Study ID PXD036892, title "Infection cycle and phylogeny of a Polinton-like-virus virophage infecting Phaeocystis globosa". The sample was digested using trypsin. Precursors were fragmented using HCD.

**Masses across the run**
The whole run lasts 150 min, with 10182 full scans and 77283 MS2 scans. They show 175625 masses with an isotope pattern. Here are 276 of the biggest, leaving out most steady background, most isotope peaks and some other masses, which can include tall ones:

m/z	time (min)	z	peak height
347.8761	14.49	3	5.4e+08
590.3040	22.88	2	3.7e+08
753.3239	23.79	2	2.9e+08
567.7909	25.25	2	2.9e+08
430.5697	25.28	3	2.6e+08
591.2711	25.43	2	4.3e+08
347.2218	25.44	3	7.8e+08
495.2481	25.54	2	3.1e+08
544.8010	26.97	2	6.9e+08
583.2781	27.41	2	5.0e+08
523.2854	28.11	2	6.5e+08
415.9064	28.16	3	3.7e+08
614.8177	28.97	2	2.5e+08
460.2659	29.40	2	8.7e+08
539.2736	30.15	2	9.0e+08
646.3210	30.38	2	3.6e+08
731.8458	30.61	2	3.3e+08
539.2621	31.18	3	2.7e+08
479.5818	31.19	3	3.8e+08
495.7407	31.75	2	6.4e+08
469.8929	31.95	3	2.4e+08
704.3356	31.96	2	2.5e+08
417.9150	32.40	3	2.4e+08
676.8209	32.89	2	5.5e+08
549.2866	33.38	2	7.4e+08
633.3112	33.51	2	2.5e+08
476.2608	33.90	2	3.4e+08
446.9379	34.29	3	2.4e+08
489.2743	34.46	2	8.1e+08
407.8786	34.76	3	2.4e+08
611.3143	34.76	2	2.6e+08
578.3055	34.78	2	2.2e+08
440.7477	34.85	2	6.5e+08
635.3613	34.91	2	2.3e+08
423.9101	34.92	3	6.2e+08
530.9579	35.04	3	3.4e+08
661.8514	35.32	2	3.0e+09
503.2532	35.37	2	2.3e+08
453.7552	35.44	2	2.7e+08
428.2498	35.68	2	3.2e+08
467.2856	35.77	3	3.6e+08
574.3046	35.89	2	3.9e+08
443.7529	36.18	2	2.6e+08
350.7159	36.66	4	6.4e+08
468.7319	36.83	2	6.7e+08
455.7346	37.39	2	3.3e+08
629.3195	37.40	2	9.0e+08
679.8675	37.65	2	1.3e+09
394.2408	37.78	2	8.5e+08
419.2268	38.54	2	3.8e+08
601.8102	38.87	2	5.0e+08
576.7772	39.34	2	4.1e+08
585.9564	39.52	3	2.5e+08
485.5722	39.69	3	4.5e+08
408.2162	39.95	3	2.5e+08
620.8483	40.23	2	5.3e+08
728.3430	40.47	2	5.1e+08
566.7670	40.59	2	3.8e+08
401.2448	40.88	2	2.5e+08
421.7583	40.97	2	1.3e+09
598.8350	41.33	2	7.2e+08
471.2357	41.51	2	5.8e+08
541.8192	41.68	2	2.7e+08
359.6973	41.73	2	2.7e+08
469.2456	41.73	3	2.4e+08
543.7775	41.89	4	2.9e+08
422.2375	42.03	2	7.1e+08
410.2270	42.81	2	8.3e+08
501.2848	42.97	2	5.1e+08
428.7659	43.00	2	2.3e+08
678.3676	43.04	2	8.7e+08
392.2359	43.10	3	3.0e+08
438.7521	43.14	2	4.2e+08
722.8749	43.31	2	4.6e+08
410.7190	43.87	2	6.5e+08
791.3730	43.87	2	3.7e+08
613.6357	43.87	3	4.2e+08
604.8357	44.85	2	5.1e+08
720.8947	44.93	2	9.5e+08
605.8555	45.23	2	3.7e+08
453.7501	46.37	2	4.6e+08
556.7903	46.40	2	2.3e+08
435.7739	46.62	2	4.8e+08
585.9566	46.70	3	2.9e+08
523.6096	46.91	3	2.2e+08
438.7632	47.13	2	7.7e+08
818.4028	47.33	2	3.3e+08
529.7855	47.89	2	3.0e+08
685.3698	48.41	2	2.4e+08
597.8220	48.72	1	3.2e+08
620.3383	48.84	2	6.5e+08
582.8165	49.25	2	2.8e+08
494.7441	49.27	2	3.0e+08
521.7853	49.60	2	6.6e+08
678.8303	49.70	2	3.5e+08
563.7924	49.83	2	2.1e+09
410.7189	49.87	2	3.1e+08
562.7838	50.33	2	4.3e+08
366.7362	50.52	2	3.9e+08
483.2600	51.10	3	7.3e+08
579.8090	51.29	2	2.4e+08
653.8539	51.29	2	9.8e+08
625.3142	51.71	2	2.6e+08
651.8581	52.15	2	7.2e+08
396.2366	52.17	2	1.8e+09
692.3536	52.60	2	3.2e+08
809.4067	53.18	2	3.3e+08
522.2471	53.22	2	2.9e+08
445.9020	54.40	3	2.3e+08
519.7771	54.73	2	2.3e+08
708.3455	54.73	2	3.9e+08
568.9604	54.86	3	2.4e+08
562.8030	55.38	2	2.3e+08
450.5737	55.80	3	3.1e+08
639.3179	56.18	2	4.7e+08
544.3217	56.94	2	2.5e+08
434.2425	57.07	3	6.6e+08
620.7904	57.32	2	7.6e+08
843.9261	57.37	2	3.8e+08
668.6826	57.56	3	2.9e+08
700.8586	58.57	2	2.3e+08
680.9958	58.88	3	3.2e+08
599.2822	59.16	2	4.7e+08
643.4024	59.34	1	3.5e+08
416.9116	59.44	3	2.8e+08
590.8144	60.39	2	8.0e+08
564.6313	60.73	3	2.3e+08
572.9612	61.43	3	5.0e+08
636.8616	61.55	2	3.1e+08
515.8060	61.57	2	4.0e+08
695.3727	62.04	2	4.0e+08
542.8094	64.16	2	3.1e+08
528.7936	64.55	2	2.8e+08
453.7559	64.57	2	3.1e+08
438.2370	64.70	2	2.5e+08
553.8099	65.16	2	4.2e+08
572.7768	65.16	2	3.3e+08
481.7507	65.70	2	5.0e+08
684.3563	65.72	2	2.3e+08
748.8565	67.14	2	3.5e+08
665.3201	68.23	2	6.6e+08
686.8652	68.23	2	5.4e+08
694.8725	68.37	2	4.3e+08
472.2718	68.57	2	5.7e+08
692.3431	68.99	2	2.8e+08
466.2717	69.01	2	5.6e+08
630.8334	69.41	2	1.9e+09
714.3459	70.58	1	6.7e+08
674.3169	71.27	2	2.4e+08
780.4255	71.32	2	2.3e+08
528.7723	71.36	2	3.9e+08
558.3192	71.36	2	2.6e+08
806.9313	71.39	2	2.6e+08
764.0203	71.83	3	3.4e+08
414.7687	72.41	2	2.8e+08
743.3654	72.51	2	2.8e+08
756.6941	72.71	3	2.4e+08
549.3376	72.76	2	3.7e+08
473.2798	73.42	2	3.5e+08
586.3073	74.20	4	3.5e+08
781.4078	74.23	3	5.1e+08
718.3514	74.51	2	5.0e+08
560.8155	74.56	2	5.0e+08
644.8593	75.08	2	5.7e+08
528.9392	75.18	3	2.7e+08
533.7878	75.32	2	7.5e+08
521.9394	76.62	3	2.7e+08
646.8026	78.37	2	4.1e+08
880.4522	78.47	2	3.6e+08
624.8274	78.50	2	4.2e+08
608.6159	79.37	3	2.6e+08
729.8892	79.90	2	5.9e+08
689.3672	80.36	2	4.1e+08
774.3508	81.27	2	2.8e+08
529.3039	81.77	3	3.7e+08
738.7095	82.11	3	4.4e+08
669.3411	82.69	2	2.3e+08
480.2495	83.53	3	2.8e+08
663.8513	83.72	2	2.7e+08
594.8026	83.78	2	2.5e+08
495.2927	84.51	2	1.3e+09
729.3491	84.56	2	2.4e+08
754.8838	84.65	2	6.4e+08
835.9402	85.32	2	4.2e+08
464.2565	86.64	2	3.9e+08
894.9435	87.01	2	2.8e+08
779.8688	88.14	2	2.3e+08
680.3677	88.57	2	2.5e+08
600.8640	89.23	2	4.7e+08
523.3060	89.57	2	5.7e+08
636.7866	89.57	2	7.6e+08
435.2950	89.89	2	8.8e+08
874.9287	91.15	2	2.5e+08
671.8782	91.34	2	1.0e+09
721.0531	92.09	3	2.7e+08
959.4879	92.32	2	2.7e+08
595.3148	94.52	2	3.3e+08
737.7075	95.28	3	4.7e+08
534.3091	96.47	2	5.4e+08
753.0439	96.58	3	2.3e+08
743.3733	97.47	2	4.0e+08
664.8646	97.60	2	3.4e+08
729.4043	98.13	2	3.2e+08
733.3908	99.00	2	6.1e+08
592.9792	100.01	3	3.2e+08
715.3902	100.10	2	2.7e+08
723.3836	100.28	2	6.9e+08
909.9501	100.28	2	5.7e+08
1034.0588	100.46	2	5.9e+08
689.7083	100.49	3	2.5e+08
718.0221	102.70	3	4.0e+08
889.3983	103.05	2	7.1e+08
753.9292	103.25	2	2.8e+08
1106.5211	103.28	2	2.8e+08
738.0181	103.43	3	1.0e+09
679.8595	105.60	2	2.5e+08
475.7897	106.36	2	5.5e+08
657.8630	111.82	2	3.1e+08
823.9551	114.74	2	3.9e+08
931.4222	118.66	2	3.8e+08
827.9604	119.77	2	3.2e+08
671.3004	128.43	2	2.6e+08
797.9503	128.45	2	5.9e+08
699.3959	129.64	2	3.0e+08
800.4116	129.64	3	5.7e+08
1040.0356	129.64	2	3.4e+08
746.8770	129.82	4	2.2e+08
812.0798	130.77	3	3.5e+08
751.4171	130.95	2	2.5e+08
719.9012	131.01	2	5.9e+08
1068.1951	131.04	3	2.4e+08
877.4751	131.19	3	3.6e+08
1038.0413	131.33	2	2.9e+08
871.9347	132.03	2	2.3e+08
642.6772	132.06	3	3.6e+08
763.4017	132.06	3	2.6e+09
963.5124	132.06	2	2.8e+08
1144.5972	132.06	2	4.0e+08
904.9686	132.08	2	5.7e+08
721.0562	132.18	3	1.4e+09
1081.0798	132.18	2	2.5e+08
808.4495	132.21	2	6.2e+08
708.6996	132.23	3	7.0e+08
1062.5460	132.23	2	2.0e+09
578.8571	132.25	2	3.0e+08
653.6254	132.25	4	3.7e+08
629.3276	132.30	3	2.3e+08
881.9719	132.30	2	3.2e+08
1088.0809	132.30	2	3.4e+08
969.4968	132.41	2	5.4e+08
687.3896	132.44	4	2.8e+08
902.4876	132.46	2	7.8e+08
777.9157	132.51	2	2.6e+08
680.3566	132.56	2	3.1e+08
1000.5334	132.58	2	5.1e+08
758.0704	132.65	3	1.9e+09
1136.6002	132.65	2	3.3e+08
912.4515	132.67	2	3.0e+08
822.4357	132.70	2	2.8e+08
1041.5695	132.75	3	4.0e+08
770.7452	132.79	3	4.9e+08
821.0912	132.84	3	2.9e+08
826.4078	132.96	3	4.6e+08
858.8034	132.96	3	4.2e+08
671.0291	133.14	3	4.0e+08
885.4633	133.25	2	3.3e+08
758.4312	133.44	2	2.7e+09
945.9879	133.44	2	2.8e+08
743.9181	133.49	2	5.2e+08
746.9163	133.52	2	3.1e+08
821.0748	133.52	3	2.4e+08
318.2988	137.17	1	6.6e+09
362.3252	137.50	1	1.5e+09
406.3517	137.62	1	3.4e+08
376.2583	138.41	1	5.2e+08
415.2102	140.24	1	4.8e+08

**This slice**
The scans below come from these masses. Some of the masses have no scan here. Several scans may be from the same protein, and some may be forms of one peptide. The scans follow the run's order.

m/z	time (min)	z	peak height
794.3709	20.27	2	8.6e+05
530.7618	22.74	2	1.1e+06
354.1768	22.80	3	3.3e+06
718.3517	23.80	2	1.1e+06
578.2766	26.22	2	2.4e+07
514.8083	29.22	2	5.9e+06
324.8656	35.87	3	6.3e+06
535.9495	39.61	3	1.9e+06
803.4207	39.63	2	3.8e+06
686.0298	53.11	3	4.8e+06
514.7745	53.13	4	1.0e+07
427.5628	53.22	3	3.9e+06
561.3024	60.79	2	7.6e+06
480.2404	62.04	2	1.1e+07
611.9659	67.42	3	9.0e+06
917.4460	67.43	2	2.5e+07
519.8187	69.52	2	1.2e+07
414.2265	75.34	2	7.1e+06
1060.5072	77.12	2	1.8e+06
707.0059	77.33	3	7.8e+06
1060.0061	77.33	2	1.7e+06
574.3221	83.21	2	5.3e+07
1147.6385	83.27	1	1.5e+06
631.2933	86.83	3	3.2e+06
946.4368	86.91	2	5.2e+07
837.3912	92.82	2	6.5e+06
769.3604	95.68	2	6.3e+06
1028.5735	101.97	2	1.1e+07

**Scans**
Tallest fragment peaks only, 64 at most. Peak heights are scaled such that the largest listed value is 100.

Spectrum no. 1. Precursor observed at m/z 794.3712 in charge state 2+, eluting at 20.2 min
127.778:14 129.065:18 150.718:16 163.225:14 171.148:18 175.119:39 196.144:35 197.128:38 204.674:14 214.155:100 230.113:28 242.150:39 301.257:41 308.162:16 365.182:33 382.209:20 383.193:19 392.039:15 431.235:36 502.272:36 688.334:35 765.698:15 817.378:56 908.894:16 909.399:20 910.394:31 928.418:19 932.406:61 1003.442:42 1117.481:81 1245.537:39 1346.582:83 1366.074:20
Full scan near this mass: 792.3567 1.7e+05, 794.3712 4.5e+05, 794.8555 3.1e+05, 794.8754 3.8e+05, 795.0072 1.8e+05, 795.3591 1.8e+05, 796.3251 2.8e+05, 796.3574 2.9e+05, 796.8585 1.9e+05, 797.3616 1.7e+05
Sequence: QITGANADEGEAGAQR (firm)
From: PARP-type domain-containing protein (PANT1444_LOCUS14301, A0A7S0EYB3, Phaeocystis antarctica)
Peak assignments:
175.119	y1
431.235	y4
502.272	y5
688.334	y7
817.378	y8
932.406	y9
1003.442	y10
1117.481	y11
1245.537	y13
1346.582	y14
242.150	b2
382.209	b4-H2O
383.193	b4-NH3
214.155	a2
129.065	int GA
230.113	int TGA

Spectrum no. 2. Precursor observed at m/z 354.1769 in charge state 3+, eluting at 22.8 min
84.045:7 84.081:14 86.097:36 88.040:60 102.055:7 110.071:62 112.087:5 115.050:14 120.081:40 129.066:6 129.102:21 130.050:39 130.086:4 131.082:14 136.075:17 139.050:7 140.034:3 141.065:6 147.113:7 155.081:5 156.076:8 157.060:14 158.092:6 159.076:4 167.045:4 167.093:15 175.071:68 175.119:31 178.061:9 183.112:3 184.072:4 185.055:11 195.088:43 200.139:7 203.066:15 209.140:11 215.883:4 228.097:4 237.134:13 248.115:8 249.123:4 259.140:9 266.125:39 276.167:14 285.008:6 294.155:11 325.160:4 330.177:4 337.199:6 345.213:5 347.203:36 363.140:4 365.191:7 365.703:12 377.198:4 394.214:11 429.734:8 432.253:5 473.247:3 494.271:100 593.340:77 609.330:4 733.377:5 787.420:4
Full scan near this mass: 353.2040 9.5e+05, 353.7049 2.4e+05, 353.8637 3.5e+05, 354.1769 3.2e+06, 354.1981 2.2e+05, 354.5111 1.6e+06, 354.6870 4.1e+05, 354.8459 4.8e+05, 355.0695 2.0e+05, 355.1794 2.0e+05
Sequence: DSAGHVFATR (firm)
From: 40S ribosomal protein S4 (PANT1444_LOCUS15742, A0A7S0F2Y9, Phaeocystis antarctica)
Peak assignments:
175.119	y1
276.167	y2
347.203	y3
494.271	y4
593.340	y5
365.703	y6^2
787.420	y7
394.214	y7^2
429.734	y8^2
473.247	y9^2
203.066	b2
158.092	y1-NH3
259.140	y2-NH3
330.177	y3-NH3
185.055	b2-H2O
88.040	a1
175.071	a2
129.066	int AG
131.082	int SA-CO
141.065	int SA-H2O
159.076	int SA
167.093	int GH-CO
195.088	int GH
209.140	int HV-CO
237.134	int HV
266.125	int AGH
294.155	int GHV
365.191	int AGHV
110.071	imm(H)
112.087	imm(R-NH3)
120.081	imm(F)

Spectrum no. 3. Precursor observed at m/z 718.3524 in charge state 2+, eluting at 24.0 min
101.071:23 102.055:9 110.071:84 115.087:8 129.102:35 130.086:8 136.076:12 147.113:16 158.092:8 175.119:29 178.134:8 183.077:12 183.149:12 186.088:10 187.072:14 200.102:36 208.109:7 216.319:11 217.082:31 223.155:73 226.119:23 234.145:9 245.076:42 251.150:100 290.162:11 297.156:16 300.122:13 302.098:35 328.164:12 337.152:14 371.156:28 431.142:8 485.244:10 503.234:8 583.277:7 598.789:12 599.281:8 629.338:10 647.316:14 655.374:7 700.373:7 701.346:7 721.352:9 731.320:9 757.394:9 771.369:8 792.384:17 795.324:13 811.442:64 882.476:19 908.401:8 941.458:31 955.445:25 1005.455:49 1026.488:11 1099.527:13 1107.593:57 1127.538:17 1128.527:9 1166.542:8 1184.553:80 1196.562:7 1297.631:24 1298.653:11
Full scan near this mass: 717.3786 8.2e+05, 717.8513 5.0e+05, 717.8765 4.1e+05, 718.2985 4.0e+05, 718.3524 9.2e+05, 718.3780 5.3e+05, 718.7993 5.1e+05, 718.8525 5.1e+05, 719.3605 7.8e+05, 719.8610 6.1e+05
Sequence: HLGTAYASASETAR with an M+1 precursor (firm)
From: Transglutaminase-like domain-containing protein (PANT1444_LOCUS22086, A0A7S0NGR1, Phaeocystis antarctica)
Peak assignments:
175.119	y1
721.352	y7
792.384	y8
955.445	y9
1026.488	y10
1127.538	y11
1184.553	y12
1297.631	y13
251.150	b2
158.092	y1-NH3
1166.542	y12-H2O
290.162	b3-H2O
941.458	b10-H2O
223.155	a2
217.082	int SE
102.055	imm(E)
110.071	imm(H)
136.076	imm(Y)

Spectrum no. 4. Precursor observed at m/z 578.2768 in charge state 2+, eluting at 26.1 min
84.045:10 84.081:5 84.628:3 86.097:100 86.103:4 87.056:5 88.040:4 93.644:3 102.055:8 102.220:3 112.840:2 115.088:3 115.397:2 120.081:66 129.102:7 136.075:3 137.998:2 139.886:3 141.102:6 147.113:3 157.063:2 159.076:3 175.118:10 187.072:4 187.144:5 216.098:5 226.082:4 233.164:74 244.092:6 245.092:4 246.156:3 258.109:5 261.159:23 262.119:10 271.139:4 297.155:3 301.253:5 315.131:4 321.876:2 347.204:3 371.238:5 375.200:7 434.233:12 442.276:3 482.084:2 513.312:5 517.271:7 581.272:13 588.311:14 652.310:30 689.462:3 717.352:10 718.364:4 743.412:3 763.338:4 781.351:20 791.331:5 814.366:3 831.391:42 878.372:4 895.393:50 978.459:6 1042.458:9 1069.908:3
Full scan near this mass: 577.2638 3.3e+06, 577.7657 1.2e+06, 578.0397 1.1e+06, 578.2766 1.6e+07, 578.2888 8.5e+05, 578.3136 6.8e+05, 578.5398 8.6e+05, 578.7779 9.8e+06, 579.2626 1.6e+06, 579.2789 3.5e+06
Sequence: IFNEAM(+15.99)STAR (firm)
From: AAA ATPase AAA+ lid domain-containing protein (PANT1444_LOCUS8167, A0A7S0EFT2, Phaeocystis antarctica)
Peak assignments:
175.118	y1
246.156	y2
347.204	y3
434.233	y4
581.272	y5
652.310	y6
781.351	y7
895.393	y8
1042.458	y9
261.159	b2
375.200	b3
517.271	y5-CH4SO
588.311	y6-CH4SO
717.352	y7-CH4SO
763.338	y7-H2O
831.391	y8-CH4SO
878.372	y8-NH3
978.459	y9-CH4SO
791.331	b7-H2O
233.164	a2
216.098	int NE-CO
226.082	int NE-H2O
244.092	int NE
262.119	int FN
315.131	int NEA
84.045	imm(E-H2O)
86.097	imm(L/I)
87.056	imm(N)
102.055	imm(E)
120.081	imm(F)

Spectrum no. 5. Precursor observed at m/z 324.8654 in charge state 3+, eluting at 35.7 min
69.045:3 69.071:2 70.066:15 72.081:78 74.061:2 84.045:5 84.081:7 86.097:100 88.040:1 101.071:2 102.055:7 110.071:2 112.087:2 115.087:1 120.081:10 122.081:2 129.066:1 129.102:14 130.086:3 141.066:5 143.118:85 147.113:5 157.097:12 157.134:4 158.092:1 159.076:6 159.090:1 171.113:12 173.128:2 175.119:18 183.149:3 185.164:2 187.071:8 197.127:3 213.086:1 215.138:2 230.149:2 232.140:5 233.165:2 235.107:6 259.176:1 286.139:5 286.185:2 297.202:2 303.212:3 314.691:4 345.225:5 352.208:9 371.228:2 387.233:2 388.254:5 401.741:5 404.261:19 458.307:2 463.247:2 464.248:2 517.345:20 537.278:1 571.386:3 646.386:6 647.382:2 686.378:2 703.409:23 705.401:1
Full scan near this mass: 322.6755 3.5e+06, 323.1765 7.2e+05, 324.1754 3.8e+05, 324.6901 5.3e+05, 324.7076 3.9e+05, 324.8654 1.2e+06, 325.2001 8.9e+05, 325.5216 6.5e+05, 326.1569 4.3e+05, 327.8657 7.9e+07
Sequence: GLVGEITKR (firm)
From: Nucleoside diphosphate kinase (PANT1444_LOCUS17155, A0A7S0HS77, Phaeocystis antarctica)
Peak assignments:
175.119	y1
303.212	y2
404.261	y3
517.345	y4
259.176	y4^2
646.386	y5
703.409	y6
352.208	y6^2
401.741	y7^2
171.113	b2
158.092	y1-NH3
286.185	y2-NH3
387.233	y3-NH3
314.691	y5-H2O^2
686.378	y6-NH3
143.118	a2
129.102	int VG-CO
157.097	int VG
159.076	int GE-CO
187.071	int GE
197.127	int IT-H2O
215.138	int IT
230.149	int TK
286.139	int VGE
72.081	imm(V)
74.061	imm(T)
84.045	imm(E-H2O)
84.081	imm(K-NH3)
86.097	imm(L/I)
102.055	imm(E)
112.087	imm(R-NH3)

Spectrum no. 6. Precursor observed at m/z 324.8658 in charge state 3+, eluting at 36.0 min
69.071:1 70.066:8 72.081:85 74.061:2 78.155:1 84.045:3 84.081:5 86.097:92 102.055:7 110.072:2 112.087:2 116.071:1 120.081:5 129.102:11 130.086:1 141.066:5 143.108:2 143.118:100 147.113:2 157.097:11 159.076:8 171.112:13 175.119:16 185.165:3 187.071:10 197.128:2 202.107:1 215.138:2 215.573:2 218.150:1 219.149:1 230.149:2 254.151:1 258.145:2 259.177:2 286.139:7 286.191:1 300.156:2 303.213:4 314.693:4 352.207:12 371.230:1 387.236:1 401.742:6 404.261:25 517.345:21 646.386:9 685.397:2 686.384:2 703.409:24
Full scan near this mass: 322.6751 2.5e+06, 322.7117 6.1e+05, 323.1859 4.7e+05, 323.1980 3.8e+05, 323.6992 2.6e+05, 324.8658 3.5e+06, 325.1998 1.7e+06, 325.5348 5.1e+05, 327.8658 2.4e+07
The same precursor as scan 5 and at about the same time. Shared peaks include that scan's y2, y3, y4, y4^2, y5, y6, y6^2 and y7^2.
Sequence: GLVGEITKR (firm)
From: Nucleoside diphosphate kinase (PANT1444_LOCUS17155, A0A7S0HS77, Phaeocystis antarctica)
Peak assignments:
175.119	y1
303.213	y2
404.261	y3
517.345	y4
259.177	y4^2
646.386	y5
703.409	y6
352.207	y6^2
401.742	y7^2
171.112	b2
387.236	y3-NH3
314.693	y5-H2O^2
685.397	y6-H2O
686.384	y6-NH3
143.118	a2
129.102	int VG-CO
157.097	int VG
159.076	int GE-CO
187.071	int GE
197.128	int IT-H2O
215.138	int IT
230.149	int TK
286.139	int VGE
300.156	int GEI
72.081	imm(V)
74.061	imm(T)
84.045	imm(E-H2O)
84.081	imm(K-NH3)
86.097	imm(L/I)
102.055	imm(E)
112.087	imm(R-NH3)

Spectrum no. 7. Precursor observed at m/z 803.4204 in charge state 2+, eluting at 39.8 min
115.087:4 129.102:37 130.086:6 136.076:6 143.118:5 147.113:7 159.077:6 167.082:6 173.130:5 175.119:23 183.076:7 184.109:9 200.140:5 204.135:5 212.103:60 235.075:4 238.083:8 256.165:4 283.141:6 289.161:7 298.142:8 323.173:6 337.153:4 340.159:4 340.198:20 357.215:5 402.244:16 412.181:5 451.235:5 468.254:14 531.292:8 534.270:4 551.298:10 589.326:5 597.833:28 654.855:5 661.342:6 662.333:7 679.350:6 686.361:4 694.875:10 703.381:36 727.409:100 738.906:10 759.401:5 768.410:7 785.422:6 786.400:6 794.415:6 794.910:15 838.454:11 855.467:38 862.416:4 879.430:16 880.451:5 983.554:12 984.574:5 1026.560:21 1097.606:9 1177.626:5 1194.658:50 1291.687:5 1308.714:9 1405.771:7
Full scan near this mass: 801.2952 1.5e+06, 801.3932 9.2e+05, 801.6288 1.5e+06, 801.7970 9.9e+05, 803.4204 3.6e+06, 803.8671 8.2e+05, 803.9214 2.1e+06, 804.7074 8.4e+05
Sequence: (+42.01)-SAPNPNKQPVELNR (firm)
From: Photosystem II reaction center protein L (psbL, G9FIA9, Phaeocystis antarctica)
Peak assignments:
175.119	y1
289.161	y2
402.244	y3
531.292	y4
727.409	y6
855.467	y7
983.554	y8
1097.606	y9
1194.658	y10
597.833	y10^2
1308.714	y11
654.855	y11^2
703.381	y12^2
738.906	y13^2
298.142	b3
412.181	b4
879.430	b8
1177.626	y10-NH3
589.326	y10-NH3^2
1291.687	y11-NH3
694.875	y12-NH3^2
183.076	b2-H2O
794.415	prec-H2O^2
794.910	prec-NH3^2
184.109	int PN-CO
212.103	int PN
283.141	int APN
340.198	int PNK
468.254	int PNKQ
679.350	int PNPNKQ

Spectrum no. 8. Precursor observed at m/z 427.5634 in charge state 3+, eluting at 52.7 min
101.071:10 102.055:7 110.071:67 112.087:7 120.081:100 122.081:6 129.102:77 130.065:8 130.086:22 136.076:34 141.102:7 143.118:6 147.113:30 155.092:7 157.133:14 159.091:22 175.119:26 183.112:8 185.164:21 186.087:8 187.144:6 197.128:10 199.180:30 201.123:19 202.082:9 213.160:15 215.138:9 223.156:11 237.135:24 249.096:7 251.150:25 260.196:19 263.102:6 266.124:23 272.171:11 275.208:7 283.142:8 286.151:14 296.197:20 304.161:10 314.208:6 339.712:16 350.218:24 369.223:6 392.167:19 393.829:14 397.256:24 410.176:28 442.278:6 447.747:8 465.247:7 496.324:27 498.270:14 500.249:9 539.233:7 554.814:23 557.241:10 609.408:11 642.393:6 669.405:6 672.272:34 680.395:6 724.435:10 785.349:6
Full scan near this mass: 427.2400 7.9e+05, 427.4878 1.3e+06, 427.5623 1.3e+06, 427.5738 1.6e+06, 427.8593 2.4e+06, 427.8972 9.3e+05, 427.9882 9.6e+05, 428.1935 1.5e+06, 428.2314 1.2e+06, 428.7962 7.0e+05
Sequence: HQGSFDIVHLK (firm)
From: 40S ribosomal protein S4 (PANT1444_LOCUS15742, A0A7S0F2Y9, Phaeocystis antarctica)
Peak assignments:
147.113	y1
260.196	y2
397.256	y3
496.324	y4
609.408	y5
724.435	y6
266.124	b2
410.176	b4
557.241	b5
672.272	b6
785.349	b7
129.102	y1-H2O
130.086	y1-NH3
249.096	b2-NH3
392.167	b4-H2O
539.233	b5-H2O
185.164	int IV-CO
186.087	int QG
213.160	int IV
223.156	int HL-CO
237.135	int VH
251.150	int HL
263.102	int FD
350.218	int IVH
465.247	int DIVH
101.071	imm(Q)
110.071	imm(H)
120.081	imm(F)

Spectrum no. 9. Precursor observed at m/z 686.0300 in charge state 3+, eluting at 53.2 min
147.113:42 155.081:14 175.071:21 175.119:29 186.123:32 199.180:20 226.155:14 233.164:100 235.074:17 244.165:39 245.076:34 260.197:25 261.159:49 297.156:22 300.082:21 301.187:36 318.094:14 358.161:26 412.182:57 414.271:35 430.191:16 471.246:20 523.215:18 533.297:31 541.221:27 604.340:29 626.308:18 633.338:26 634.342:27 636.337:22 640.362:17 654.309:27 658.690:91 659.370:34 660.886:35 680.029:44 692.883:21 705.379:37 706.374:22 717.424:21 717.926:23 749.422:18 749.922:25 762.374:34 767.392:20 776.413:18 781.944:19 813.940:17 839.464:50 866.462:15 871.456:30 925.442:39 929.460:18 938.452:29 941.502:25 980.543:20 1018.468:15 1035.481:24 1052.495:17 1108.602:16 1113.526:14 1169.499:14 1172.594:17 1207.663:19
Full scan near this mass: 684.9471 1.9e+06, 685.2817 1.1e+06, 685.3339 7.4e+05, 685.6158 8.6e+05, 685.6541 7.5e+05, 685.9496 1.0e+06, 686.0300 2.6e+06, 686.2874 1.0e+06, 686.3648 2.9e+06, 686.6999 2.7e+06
Sequence: EGKEEIVVQTM(+15.99)RPELGPK (good)
From: Transglutaminase-like domain-containing protein (PANT1444_LOCUS22086, A0A7S0NGR1, Phaeocystis antarctica)
Peak assignments:
147.113	y1
244.165	y2
301.187	y3
414.271	y4
640.362	y6
1172.594	y10
636.337	y11^2
871.456	y15^2
226.155	y2-H2O
980.543	y9-CH4SO
1108.602	y10-CH4SO
604.340	y11-CH4SO^2
839.464	y15-CH4SO^2
297.156	b3-H2O
767.392	b7-H2O
866.462	b8-H2O
680.029	prec-H2O^3

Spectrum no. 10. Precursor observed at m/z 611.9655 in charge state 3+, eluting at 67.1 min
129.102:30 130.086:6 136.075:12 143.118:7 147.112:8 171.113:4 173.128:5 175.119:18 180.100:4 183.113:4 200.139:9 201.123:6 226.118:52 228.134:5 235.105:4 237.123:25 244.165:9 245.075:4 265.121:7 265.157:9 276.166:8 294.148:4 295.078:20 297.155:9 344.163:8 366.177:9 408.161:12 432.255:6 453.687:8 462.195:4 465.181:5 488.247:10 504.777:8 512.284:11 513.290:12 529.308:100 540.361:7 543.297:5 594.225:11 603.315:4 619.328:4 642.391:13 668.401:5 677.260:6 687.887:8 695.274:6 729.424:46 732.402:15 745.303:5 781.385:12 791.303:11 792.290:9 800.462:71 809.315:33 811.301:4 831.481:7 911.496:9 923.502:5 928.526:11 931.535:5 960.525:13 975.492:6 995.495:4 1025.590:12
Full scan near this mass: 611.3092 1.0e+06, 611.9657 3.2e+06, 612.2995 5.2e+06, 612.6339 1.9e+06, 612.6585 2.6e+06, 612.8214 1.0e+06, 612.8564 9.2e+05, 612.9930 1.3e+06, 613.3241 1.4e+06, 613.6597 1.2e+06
Sequence: M(+15.99)M(+15.99)LGETNPQASLPGSIR (firm)
From: Nucleoside diphosphate kinase (PANT1444_LOCUS17155, A0A7S0HS77, Phaeocystis antarctica)
Peak assignments:
175.119	y1
432.255	y4
529.308	y5
265.157	y5^2
642.391	y6
729.424	y7
800.462	y8
928.526	y9
513.290	y10^2
295.078	b2
408.161	b3
465.181	b4
594.225	b5
695.274	b6
809.315	b7
512.284	y5-NH3
911.496	y9-NH3
504.777	y10-NH3^2
344.163	b3-CH4SO
677.260	b6-H2O
791.303	b7-H2O
792.290	b7-NH3
143.118	int LG-CO
171.113	int LG
173.128	int SL-CO
183.113	int SL-H2O
201.123	int SL
226.118	int PQ
297.155	int PQA

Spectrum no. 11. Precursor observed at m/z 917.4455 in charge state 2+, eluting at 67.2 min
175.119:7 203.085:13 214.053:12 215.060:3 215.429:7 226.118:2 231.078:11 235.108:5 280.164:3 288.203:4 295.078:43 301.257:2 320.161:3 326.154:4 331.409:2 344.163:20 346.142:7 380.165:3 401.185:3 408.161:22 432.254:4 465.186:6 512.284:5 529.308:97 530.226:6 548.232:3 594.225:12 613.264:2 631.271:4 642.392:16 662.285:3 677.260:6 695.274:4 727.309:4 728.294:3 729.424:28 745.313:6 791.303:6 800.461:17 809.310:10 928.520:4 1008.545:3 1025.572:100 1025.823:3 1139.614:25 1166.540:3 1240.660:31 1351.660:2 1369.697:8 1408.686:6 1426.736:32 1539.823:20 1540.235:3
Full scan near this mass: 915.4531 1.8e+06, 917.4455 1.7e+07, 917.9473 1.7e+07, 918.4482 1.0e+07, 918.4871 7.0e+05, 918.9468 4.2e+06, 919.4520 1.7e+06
Same neutral mass as scan 10, at another charge and at about the same time. Recurring here: scan 10's b7, y1, y4, y5, y6, y7, y8 and y9.
Sequence: M(+15.99)M(+15.99)LGETNPQASLPGSIR (firm)
From: Nucleoside diphosphate kinase (PANT1444_LOCUS17155, A0A7S0HS77, Phaeocystis antarctica)
Peak assignments:
175.119	y1
288.203	y2
432.254	y4
529.308	y5
642.392	y6
729.424	y7
800.461	y8
928.520	y9
1025.572	y10
1139.614	y11
1240.660	y12
1369.697	y13
1426.736	y14
1539.823	y15
295.078	b2
408.161	b3
465.186	b4
594.225	b5
695.274	b6
809.310	b7
512.284	y5-NH3
1008.545	y10-NH3
231.078	b2-CH4SO
344.163	b3-CH4SO
401.185	b4-CH4SO
530.226	b5-CH4SO
631.271	b6-CH4SO
677.260	b6-H2O
745.313	b7-CH4SO
791.303	b7-H2O
380.165	a3
226.118	int PQ

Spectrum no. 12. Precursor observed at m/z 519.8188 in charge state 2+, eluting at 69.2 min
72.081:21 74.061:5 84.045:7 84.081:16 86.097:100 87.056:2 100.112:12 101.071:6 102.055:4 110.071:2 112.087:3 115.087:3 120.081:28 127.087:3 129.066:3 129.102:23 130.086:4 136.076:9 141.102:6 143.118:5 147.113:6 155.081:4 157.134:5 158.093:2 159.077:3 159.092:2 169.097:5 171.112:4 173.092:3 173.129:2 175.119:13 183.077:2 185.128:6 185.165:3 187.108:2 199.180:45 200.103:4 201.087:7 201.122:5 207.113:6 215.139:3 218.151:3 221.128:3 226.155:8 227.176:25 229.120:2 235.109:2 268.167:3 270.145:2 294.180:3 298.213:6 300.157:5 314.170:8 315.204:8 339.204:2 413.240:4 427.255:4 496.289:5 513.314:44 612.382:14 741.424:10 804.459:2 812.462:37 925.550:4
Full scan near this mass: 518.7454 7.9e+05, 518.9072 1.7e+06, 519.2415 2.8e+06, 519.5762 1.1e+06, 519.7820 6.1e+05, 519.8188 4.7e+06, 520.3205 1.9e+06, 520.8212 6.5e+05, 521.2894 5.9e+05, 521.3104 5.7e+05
Sequence: ILAEVPGIAR (firm)
From: GMP synthase (glutamine-hydrolyzing) (PANT1444_LOCUS6923, A0A7S0HDV0, Phaeocystis antarctica)
Peak assignments:
175.119	y1
513.314	y5
612.382	y6
741.424	y7
812.462	y8
925.550	y9
227.176	b2
298.213	b3
427.255	b4
158.093	y1-NH3
496.289	y5-NH3
199.180	a2
127.087	int PG-CO
143.118	int GI-CO
155.081	int PG
157.134	int LA-CO
171.112	int GI
173.092	int AE-CO
183.077	int AE-H2O
185.128	int LA
201.087	int AE
201.122	int EV-CO
229.120	int EV
268.167	int PGI
300.157	int AEV
314.170	int LAE
339.204	int PGIA
413.240	int LAEV
72.081	imm(V)
84.045	imm(E-H2O)
86.097	imm(L/I)
102.055	imm(E)
112.087	imm(R-NH3)

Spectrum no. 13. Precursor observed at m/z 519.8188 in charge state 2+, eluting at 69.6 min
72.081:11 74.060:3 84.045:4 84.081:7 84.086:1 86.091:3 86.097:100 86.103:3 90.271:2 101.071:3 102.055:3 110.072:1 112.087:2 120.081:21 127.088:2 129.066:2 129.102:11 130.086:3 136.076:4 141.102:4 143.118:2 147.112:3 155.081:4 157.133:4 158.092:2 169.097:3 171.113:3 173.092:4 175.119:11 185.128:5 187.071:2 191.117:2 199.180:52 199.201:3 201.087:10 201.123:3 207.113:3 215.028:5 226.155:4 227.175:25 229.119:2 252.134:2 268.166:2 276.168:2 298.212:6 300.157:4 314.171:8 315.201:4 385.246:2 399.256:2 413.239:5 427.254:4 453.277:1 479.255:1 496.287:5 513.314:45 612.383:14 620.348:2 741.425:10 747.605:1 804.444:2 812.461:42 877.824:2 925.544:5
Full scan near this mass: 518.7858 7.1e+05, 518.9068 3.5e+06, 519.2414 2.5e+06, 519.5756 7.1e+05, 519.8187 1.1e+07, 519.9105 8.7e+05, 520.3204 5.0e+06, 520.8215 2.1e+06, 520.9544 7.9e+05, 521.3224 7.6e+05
The same precursor as scan 12 and at about the same time. The peaks in common include that scan's b3, b4, y1, y5, y6, y7, y8 and y9.
Sequence: ILAEVPGIAR (firm)
From: GMP synthase (glutamine-hydrolyzing) (PANT1444_LOCUS6923, A0A7S0HDV0, Phaeocystis antarctica)
Peak assignments:
175.119	y1
513.314	y5
612.383	y6
741.425	y7
812.461	y8
925.544	y9
227.175	b2
298.212	b3
427.254	b4
158.092	y1-NH3
496.287	y5-NH3
199.180	a2
127.088	int PG-CO
143.118	int GI-CO
155.081	int PG
157.133	int LA-CO
171.113	int GI
173.092	int AE-CO
185.128	int LA
201.087	int AE
201.123	int EV-CO
229.119	int EV
268.166	int PGI
300.157	int AEV
314.171	int LAE
413.239	int LAEV
72.081	imm(V)
84.045	imm(E-H2O)
86.097	imm(L/I)
102.055	imm(E)
112.087	imm(R-NH3)

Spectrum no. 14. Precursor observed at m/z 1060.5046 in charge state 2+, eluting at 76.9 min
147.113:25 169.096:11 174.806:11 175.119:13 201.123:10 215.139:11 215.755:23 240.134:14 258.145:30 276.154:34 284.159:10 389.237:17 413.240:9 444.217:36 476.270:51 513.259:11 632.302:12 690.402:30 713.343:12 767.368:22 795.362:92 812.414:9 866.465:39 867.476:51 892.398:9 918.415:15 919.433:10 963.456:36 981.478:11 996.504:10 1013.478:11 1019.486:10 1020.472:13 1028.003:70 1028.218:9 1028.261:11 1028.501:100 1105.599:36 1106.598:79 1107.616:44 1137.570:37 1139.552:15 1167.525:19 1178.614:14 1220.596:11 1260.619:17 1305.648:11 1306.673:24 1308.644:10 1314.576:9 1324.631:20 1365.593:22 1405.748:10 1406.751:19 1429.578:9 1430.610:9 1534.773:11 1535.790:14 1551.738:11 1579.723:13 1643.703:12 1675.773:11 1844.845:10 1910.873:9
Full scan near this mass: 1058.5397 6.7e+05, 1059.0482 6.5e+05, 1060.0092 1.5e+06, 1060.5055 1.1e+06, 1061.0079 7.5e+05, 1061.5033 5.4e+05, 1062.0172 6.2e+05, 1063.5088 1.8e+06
Sequence: ARTDSTYPAGFM(+15.99)DTISIEK with an M+1 precursor (firm)
From: 40S ribosomal protein S4 (PANT1444_LOCUS15742, A0A7S0F2Y9, Phaeocystis antarctica)
Peak assignments:
147.113	y1
276.154	y2
389.237	y3
476.270	y4
690.402	y6
1324.631	y12
1675.773	y15
444.217	b4
632.302	b6
795.362	b7
963.456	b9
1020.472	b10
1167.525	b11
1314.576	b12
1429.578	b13
258.145	y2-H2O
1139.552	y10-NH3
1365.593	b13-CH4SO
767.368	a7
1028.003	prec-CH4SO^2
1028.501	prec-CH4SO^2 13C

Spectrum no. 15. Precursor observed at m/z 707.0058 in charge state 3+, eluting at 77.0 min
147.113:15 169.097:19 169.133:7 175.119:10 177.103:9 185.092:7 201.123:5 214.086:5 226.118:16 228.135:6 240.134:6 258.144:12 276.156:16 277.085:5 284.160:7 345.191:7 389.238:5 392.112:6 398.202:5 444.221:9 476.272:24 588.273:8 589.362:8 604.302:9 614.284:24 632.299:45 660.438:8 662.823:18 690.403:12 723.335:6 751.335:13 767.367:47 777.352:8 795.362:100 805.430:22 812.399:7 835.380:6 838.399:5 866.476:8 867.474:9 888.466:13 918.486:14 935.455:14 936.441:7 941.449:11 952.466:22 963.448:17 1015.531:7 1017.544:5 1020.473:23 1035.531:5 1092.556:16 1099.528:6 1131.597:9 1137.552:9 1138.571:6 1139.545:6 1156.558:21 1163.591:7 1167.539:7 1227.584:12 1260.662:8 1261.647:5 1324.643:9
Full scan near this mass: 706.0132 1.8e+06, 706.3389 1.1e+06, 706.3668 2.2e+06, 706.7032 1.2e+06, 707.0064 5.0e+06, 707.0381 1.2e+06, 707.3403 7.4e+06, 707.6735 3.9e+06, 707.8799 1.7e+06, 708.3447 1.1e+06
Sequence: ARTDSTYPAGFM(+15.99)DTISIEK (firm)
From: 40S ribosomal protein S4 (PANT1444_LOCUS15742, A0A7S0F2Y9, Phaeocystis antarctica)
Peak assignments:
147.113	y1
276.156	y2
389.238	y3
476.272	y4
589.362	y5
690.403	y6
805.430	y7
952.466	y8
1099.528	y9
1156.558	y10
1227.584	y11
1324.643	y12
662.823	y12^2
838.399	y15^2
444.221	b4
632.299	b6
795.362	b7
963.448	b9
1020.473	b10
1167.539	b11
258.144	y2-H2O
888.466	y8-CH4SO
1035.531	y9-CH4SO
1092.556	y10-CH4SO
1163.591	y11-CH4SO
614.284	b6-H2O
777.352	b7-H2O
604.302	a6
767.367	a7
935.455	a9
1139.545	a11
169.097	int PA
201.123	int IS
226.118	int PAG

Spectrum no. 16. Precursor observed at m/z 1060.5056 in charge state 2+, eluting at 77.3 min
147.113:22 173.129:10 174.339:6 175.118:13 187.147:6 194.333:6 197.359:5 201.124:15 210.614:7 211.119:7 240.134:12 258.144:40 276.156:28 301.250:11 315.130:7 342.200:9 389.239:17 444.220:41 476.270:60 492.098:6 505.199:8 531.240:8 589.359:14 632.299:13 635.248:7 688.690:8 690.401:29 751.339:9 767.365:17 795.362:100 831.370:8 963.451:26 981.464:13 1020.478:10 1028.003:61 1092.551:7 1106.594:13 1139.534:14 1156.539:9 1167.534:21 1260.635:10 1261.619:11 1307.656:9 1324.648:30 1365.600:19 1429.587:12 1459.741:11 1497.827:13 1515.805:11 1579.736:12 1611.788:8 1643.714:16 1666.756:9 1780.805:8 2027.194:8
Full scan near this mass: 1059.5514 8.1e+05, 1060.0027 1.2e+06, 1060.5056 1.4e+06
Sequence: ARTDSTYPAGFM(+15.99)DTISIEK with an M+1 precursor (firm)
From: 40S ribosomal protein S4 (PANT1444_LOCUS15742, A0A7S0F2Y9, Phaeocystis antarctica)
Peak assignments:
147.113	y1
276.156	y2
389.239	y3
476.270	y4
589.359	y5
690.401	y6
1156.539	y10
1324.648	y12
444.220	b4
632.299	b6
795.362	b7
963.451	b9
1020.478	b10
1167.534	b11
1429.587	b13
1643.714	b15
258.144	y2-H2O
1092.551	y10-CH4SO
1139.534	y10-NH3
1611.788	y15-CH4SO
211.119	b2-NH3
1365.600	b13-CH4SO
1579.736	b15-CH4SO
767.365	a7
1028.003	prec-CH4SO^2
173.129	int IS-CO
201.124	int IS
635.248	int PAGFM(+15.99)D

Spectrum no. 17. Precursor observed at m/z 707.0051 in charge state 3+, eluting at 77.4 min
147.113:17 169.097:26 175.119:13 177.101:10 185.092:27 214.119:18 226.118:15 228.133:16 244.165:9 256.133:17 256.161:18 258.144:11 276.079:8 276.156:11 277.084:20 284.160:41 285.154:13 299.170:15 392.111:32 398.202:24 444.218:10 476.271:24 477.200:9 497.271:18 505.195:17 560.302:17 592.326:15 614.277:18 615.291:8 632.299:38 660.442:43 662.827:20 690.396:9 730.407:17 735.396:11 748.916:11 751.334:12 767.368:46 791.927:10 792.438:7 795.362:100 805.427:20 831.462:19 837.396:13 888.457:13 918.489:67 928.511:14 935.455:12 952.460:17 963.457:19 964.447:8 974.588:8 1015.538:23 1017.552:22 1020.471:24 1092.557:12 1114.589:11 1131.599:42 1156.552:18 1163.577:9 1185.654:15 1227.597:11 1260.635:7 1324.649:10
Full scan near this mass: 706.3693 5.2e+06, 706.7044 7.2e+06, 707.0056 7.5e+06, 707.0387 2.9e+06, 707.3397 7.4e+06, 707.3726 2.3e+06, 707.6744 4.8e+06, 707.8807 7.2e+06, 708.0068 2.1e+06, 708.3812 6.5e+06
Same precursor as scan 15 and at about the same time. Recurring here: that scan's y4, y6, y7, y8, y10, y11, y12 and y12^2.
Sequence: ARTDSTYPAGFM(+15.99)DTISIEK (firm)
From: 40S ribosomal protein S4 (PANT1444_LOCUS15742, A0A7S0F2Y9, Phaeocystis antarctica)
Peak assignments:
147.113	y1
276.156	y2
476.271	y4
690.396	y6
805.427	y7
952.460	y8
1156.552	y10
1227.597	y11
1324.649	y12
662.827	y12^2
444.218	b4
632.299	b6
795.362	b7
963.457	b9
1020.471	b10
258.144	y2-H2O
1092.557	y10-CH4SO
767.368	a7
935.455	a9
226.118	int PAG
477.200	int M(+15.99)DTI

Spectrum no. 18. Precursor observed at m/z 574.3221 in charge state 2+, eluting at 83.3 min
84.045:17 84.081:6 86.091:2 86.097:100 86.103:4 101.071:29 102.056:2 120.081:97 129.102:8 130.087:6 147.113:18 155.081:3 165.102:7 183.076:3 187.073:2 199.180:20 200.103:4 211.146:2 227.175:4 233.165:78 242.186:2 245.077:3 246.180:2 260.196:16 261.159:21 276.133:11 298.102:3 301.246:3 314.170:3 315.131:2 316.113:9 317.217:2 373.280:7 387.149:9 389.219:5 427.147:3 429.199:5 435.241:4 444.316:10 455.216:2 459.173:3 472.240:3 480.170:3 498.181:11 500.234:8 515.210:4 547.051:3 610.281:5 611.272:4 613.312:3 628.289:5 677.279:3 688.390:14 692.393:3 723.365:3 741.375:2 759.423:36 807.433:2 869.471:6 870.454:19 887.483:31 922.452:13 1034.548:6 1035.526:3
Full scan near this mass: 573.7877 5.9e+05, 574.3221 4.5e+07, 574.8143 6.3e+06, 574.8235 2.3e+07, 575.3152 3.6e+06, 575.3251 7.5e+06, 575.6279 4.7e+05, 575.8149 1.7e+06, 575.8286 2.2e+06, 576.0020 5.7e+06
Sequence: LFQADEALLK (firm)
From: Nucleoside diphosphate kinase (PANT1444_LOCUS17155, A0A7S0HS77, Phaeocystis antarctica)
Peak assignments:
147.113	y1
260.196	y2
373.280	y3
444.316	y4
688.390	y6
759.423	y7
887.483	y8
1034.548	y9
261.159	b2
389.219	b3
129.102	y1-H2O
130.087	y1-NH3
242.186	y2-H2O
869.471	y8-H2O
870.454	y8-NH3
435.241	y8-H2O^2
233.165	a2
187.073	int AD
199.180	int LL-CO
200.103	int QA
227.175	int LL
245.077	int DE
276.133	int FQ
298.102	int ADE-H2O
314.170	int EAL
315.131	int QAD
316.113	int ADE
387.149	int ADEA
429.199	int DEAL
84.045	imm(E-H2O)
84.081	imm(K-NH3)
86.097	imm(L/I)
101.071	imm(Q)
102.056	imm(E)
120.081	imm(F)

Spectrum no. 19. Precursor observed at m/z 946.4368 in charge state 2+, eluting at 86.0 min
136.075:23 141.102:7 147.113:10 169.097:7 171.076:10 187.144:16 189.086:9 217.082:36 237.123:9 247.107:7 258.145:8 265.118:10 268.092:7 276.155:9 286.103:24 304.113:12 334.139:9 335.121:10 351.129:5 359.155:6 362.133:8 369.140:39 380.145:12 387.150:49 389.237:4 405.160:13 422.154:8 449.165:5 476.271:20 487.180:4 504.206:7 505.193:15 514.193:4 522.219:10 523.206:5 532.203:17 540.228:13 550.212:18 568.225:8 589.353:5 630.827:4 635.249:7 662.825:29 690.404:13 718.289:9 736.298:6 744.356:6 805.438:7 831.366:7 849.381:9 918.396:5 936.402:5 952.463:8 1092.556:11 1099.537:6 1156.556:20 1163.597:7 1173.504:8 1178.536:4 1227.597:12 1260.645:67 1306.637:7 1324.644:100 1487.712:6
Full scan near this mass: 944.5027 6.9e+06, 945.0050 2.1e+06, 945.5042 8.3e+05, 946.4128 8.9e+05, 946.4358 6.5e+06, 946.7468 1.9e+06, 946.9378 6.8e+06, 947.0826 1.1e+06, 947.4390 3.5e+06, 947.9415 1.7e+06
Compared with scan 17, this peptide measures about 227.13 Da lighter. Recurring here: scan 17's y4, y6, y7, y8, y10, y11, y12 and y12^2. Moved by the same mass: that scan's b4 to 217.082 (b2 here), b6 to 405.160 (b4 here), b7 to 568.225 (b5 here).
Sequence: TDSTYPAGFM(+15.99)DTISIEK (firm)
From: 40S ribosomal protein S4 (PANT1444_LOCUS15742, A0A7S0F2Y9, Phaeocystis antarctica)
Peak assignments:
147.113	y1
276.155	y2
389.237	y3
476.271	y4
589.353	y5
690.404	y6
805.438	y7
952.463	y8
1099.537	y9
1156.556	y10
1227.597	y11
1324.644	y12
662.825	y12^2
1487.712	y13
744.356	y13^2
217.082	b2
304.113	b3
405.160	b4
568.225	b5
258.145	y2-H2O
1092.556	y10-CH4SO
1163.597	y11-CH4SO
1260.645	y12-CH4SO
1306.637	y12-H2O
630.827	y12-CH4SO^2
286.103	b3-H2O
387.150	b4-H2O
550.212	b5-H2O
189.086	a2
540.228	a5
141.102	int PA-CO
169.097	int PA
237.123	int TY-CO
247.107	int TY-H2O
265.118	int TY
635.249	int PAGFM(+15.99)D
136.075	imm(Y)

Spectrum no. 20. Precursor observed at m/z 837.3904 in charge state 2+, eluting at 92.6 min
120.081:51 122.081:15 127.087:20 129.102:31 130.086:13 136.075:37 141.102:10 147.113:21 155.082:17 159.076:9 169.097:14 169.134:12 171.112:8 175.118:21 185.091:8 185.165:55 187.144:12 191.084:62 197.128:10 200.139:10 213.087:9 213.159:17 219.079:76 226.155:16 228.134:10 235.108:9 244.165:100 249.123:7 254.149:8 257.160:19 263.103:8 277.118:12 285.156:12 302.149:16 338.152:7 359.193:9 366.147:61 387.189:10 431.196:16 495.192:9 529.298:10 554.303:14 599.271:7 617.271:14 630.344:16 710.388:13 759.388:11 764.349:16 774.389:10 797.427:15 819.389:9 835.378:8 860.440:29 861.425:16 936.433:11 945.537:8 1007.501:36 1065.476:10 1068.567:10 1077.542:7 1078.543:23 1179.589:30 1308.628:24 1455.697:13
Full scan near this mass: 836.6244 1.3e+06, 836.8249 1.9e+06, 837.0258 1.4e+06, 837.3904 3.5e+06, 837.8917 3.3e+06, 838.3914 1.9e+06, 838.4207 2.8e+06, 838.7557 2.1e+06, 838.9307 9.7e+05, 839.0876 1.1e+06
Sequence: M(+15.99)AFETTFAETGLDPK (firm)
From: Transglutaminase-like domain-containing protein (PANT1444_LOCUS22086, A0A7S0NGR1, Phaeocystis antarctica)
Peak assignments:
147.113	y1
244.165	y2
359.193	y3
529.298	y5
630.344	y6
759.388	y7
1078.543	y10
1179.589	y11
1308.628	y12
1455.697	y13
219.079	b2
366.147	b3
495.192	b4
129.102	y1-H2O
130.086	y1-NH3
226.155	y2-H2O
155.082	b2-CH4SO
302.149	b3-CH4SO
191.084	a2
338.152	a3
159.076	int TG
171.112	int GL
185.091	int DP-CO
213.087	int DP
249.123	int TF
277.118	int FE
387.189	int TGLD
120.081	imm(F)

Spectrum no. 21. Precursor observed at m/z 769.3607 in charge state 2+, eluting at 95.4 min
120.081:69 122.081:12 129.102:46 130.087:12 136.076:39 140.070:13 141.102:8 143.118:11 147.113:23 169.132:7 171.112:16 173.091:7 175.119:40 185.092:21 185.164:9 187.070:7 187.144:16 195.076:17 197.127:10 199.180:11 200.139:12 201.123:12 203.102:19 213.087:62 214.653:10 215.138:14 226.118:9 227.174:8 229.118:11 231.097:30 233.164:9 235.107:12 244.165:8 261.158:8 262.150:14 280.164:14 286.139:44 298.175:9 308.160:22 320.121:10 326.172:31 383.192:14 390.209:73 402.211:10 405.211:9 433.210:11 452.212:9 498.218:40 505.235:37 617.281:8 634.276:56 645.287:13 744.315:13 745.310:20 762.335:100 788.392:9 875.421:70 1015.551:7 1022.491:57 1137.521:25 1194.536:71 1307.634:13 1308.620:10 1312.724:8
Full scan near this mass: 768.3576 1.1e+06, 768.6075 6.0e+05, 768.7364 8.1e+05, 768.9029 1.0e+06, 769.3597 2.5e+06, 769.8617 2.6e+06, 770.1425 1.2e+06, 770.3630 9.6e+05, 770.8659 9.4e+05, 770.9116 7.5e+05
Sequence: ETLGDFLQEDGASR (firm)
From: Helicase ATP-binding domain-containing protein (PANT1444_LOCUS15777, A0A7S0HVE9, Phaeocystis antarctica)
Peak assignments:
175.119	y1
262.150	y2
390.209	y4
505.235	y5
634.276	y6
762.335	y7
875.421	y8
1022.491	y9
1137.521	y10
1194.536	y11
1307.634	y12
231.097	b2
745.310	y7-NH3
213.087	b2-H2O
326.172	b3-H2O
383.192	b4-H2O
498.218	b5-H2O
645.287	b6-H2O
203.102	a2
143.118	int LG-CO
171.112	int LG
187.144	int TL-CO
197.127	int TL-H2O
215.138	int TL
233.164	int FL-CO
261.158	int FL
286.139	int LGD
320.121	int GDF
433.210	int LGDF
120.081	imm(F)

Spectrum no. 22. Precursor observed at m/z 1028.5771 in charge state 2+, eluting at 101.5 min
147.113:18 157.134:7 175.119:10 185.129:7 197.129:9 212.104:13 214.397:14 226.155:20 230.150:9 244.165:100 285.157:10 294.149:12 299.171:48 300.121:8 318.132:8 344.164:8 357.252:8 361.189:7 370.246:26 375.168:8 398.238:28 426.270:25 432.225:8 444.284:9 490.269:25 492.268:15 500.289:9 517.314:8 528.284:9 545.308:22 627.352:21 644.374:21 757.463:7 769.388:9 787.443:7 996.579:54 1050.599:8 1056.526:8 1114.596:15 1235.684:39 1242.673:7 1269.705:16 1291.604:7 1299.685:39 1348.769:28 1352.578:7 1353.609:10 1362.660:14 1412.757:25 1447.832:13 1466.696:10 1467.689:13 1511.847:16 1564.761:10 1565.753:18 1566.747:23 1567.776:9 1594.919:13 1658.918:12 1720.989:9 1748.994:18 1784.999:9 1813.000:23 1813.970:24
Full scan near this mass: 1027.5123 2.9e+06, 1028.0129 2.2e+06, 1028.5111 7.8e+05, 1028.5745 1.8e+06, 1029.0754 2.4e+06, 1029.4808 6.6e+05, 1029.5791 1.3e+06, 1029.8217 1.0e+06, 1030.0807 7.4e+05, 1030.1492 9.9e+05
Sequence: unassigned

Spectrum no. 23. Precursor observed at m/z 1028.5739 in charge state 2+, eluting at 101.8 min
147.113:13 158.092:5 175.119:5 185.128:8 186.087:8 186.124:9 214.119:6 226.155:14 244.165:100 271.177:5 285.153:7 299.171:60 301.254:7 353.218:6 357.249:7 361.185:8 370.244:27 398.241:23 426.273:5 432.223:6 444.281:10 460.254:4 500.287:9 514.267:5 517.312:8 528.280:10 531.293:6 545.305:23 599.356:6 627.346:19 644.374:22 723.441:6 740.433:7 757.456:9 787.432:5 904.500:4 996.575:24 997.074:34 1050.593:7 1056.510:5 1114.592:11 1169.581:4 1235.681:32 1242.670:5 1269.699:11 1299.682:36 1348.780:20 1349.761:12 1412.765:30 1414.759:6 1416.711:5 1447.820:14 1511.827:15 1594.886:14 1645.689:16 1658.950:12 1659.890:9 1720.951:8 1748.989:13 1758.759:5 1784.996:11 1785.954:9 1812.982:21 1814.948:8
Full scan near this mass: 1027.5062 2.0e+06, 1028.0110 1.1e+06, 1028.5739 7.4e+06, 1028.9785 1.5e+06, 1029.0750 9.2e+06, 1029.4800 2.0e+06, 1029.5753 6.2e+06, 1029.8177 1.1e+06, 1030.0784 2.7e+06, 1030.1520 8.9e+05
Sequence: unassigned

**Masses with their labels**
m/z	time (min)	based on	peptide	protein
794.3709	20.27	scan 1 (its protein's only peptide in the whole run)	QITGANADEGEAGAQR	PARP-type domain-containing protein (A0A7S0EYB3) (rests on one peptide)
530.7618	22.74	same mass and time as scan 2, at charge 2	DSAGHVFATR	40S ribosomal protein S4 (A0A7S0F2Y9)
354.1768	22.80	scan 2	DSAGHVFATR	40S ribosomal protein S4 (A0A7S0F2Y9)
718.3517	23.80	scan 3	HLGTAYASASETAR with an M+1 precursor	Transglutaminase-like domain-containing protein (A0A7S0NGR1)
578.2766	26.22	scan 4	IFNEAM(+15.99)STAR	AAA ATPase AAA+ lid domain-containing protein (A0A7S0EFT2)
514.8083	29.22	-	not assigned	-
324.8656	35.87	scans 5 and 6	GLVGEITKR	Nucleoside diphosphate kinase (A0A7S0HS77)
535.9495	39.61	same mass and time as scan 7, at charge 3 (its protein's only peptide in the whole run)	(+42.01)-SAPNPNKQPVELNR	psbL (rests on one peptide)
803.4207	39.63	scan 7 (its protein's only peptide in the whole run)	(+42.01)-SAPNPNKQPVELNR	psbL (rests on one peptide)
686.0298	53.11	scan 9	EGKEEIVVQTM(+15.99)RPELGPK	Transglutaminase-like domain-containing protein (A0A7S0NGR1)
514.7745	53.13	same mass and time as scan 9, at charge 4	EGKEEIVVQTM(+15.99)RPELGPK	Transglutaminase-like domain-containing protein (A0A7S0NGR1)
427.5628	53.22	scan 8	HQGSFDIVHLK	40S ribosomal protein S4 (A0A7S0F2Y9)
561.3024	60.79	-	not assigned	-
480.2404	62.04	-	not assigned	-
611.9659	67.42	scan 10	M(+15.99)M(+15.99)LGETNPQASLPGSIR	Nucleoside diphosphate kinase (A0A7S0HS77)
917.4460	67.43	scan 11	M(+15.99)M(+15.99)LGETNPQASLPGSIR	Nucleoside diphosphate kinase (A0A7S0HS77)
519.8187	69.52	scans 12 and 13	ILAEVPGIAR	GMP synthase (glutamine-hydrolyzing) (A0A7S0HDV0)
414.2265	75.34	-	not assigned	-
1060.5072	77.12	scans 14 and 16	ARTDSTYPAGFM(+15.99)DTISIEK with an M+1 precursor	40S ribosomal protein S4 (A0A7S0F2Y9)
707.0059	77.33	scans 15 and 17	ARTDSTYPAGFM(+15.99)DTISIEK	40S ribosomal protein S4 (A0A7S0F2Y9)
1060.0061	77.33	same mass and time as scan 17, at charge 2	ARTDSTYPAGFM(+15.99)DTISIEK	40S ribosomal protein S4 (A0A7S0F2Y9)
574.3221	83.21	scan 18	LFQADEALLK	Nucleoside diphosphate kinase (A0A7S0HS77)
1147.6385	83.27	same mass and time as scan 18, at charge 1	LFQADEALLK	Nucleoside diphosphate kinase (A0A7S0HS77)
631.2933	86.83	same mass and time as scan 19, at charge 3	TDSTYPAGFM(+15.99)DTISIEK	40S ribosomal protein S4 (A0A7S0F2Y9)
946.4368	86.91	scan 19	TDSTYPAGFM(+15.99)DTISIEK	40S ribosomal protein S4 (A0A7S0F2Y9)
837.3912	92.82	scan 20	M(+15.99)AFETTFAETGLDPK	Transglutaminase-like domain-containing protein (A0A7S0NGR1)
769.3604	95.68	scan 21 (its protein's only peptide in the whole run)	ETLGDFLQEDGASR	Helicase ATP-binding domain-containing protein (A0A7S0HVE9) (rests on one peptide)
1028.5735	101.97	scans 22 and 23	not assigned	-

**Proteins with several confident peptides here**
- Scans 2, 8, 14, 15, 16, 17 and 19: 4 peptides of 40S ribosomal protein S4 (PANT1444_LOCUS15742, A0A7S0F2Y9, Phaeocystis antarctica). These scans cover residues 86-104 and 211-231 of its 269 residues.
- Scans 3, 9 and 20: 3 peptides of Transglutaminase-like domain-containing protein (PANT1444_LOCUS22086, A0A7S0NGR1, Phaeocystis antarctica). These scans cover residues 135-149, 228-245 and 479-492 of its 627 residues.
- Scans 5, 6, 10, 11 and 18: 3 peptides of Nucleoside diphosphate kinase (PANT1444_LOCUS17155, A0A7S0HS77, Phaeocystis antarctica). These scans cover residues 59-67, 80-89 and 129-145 of its 192 residues.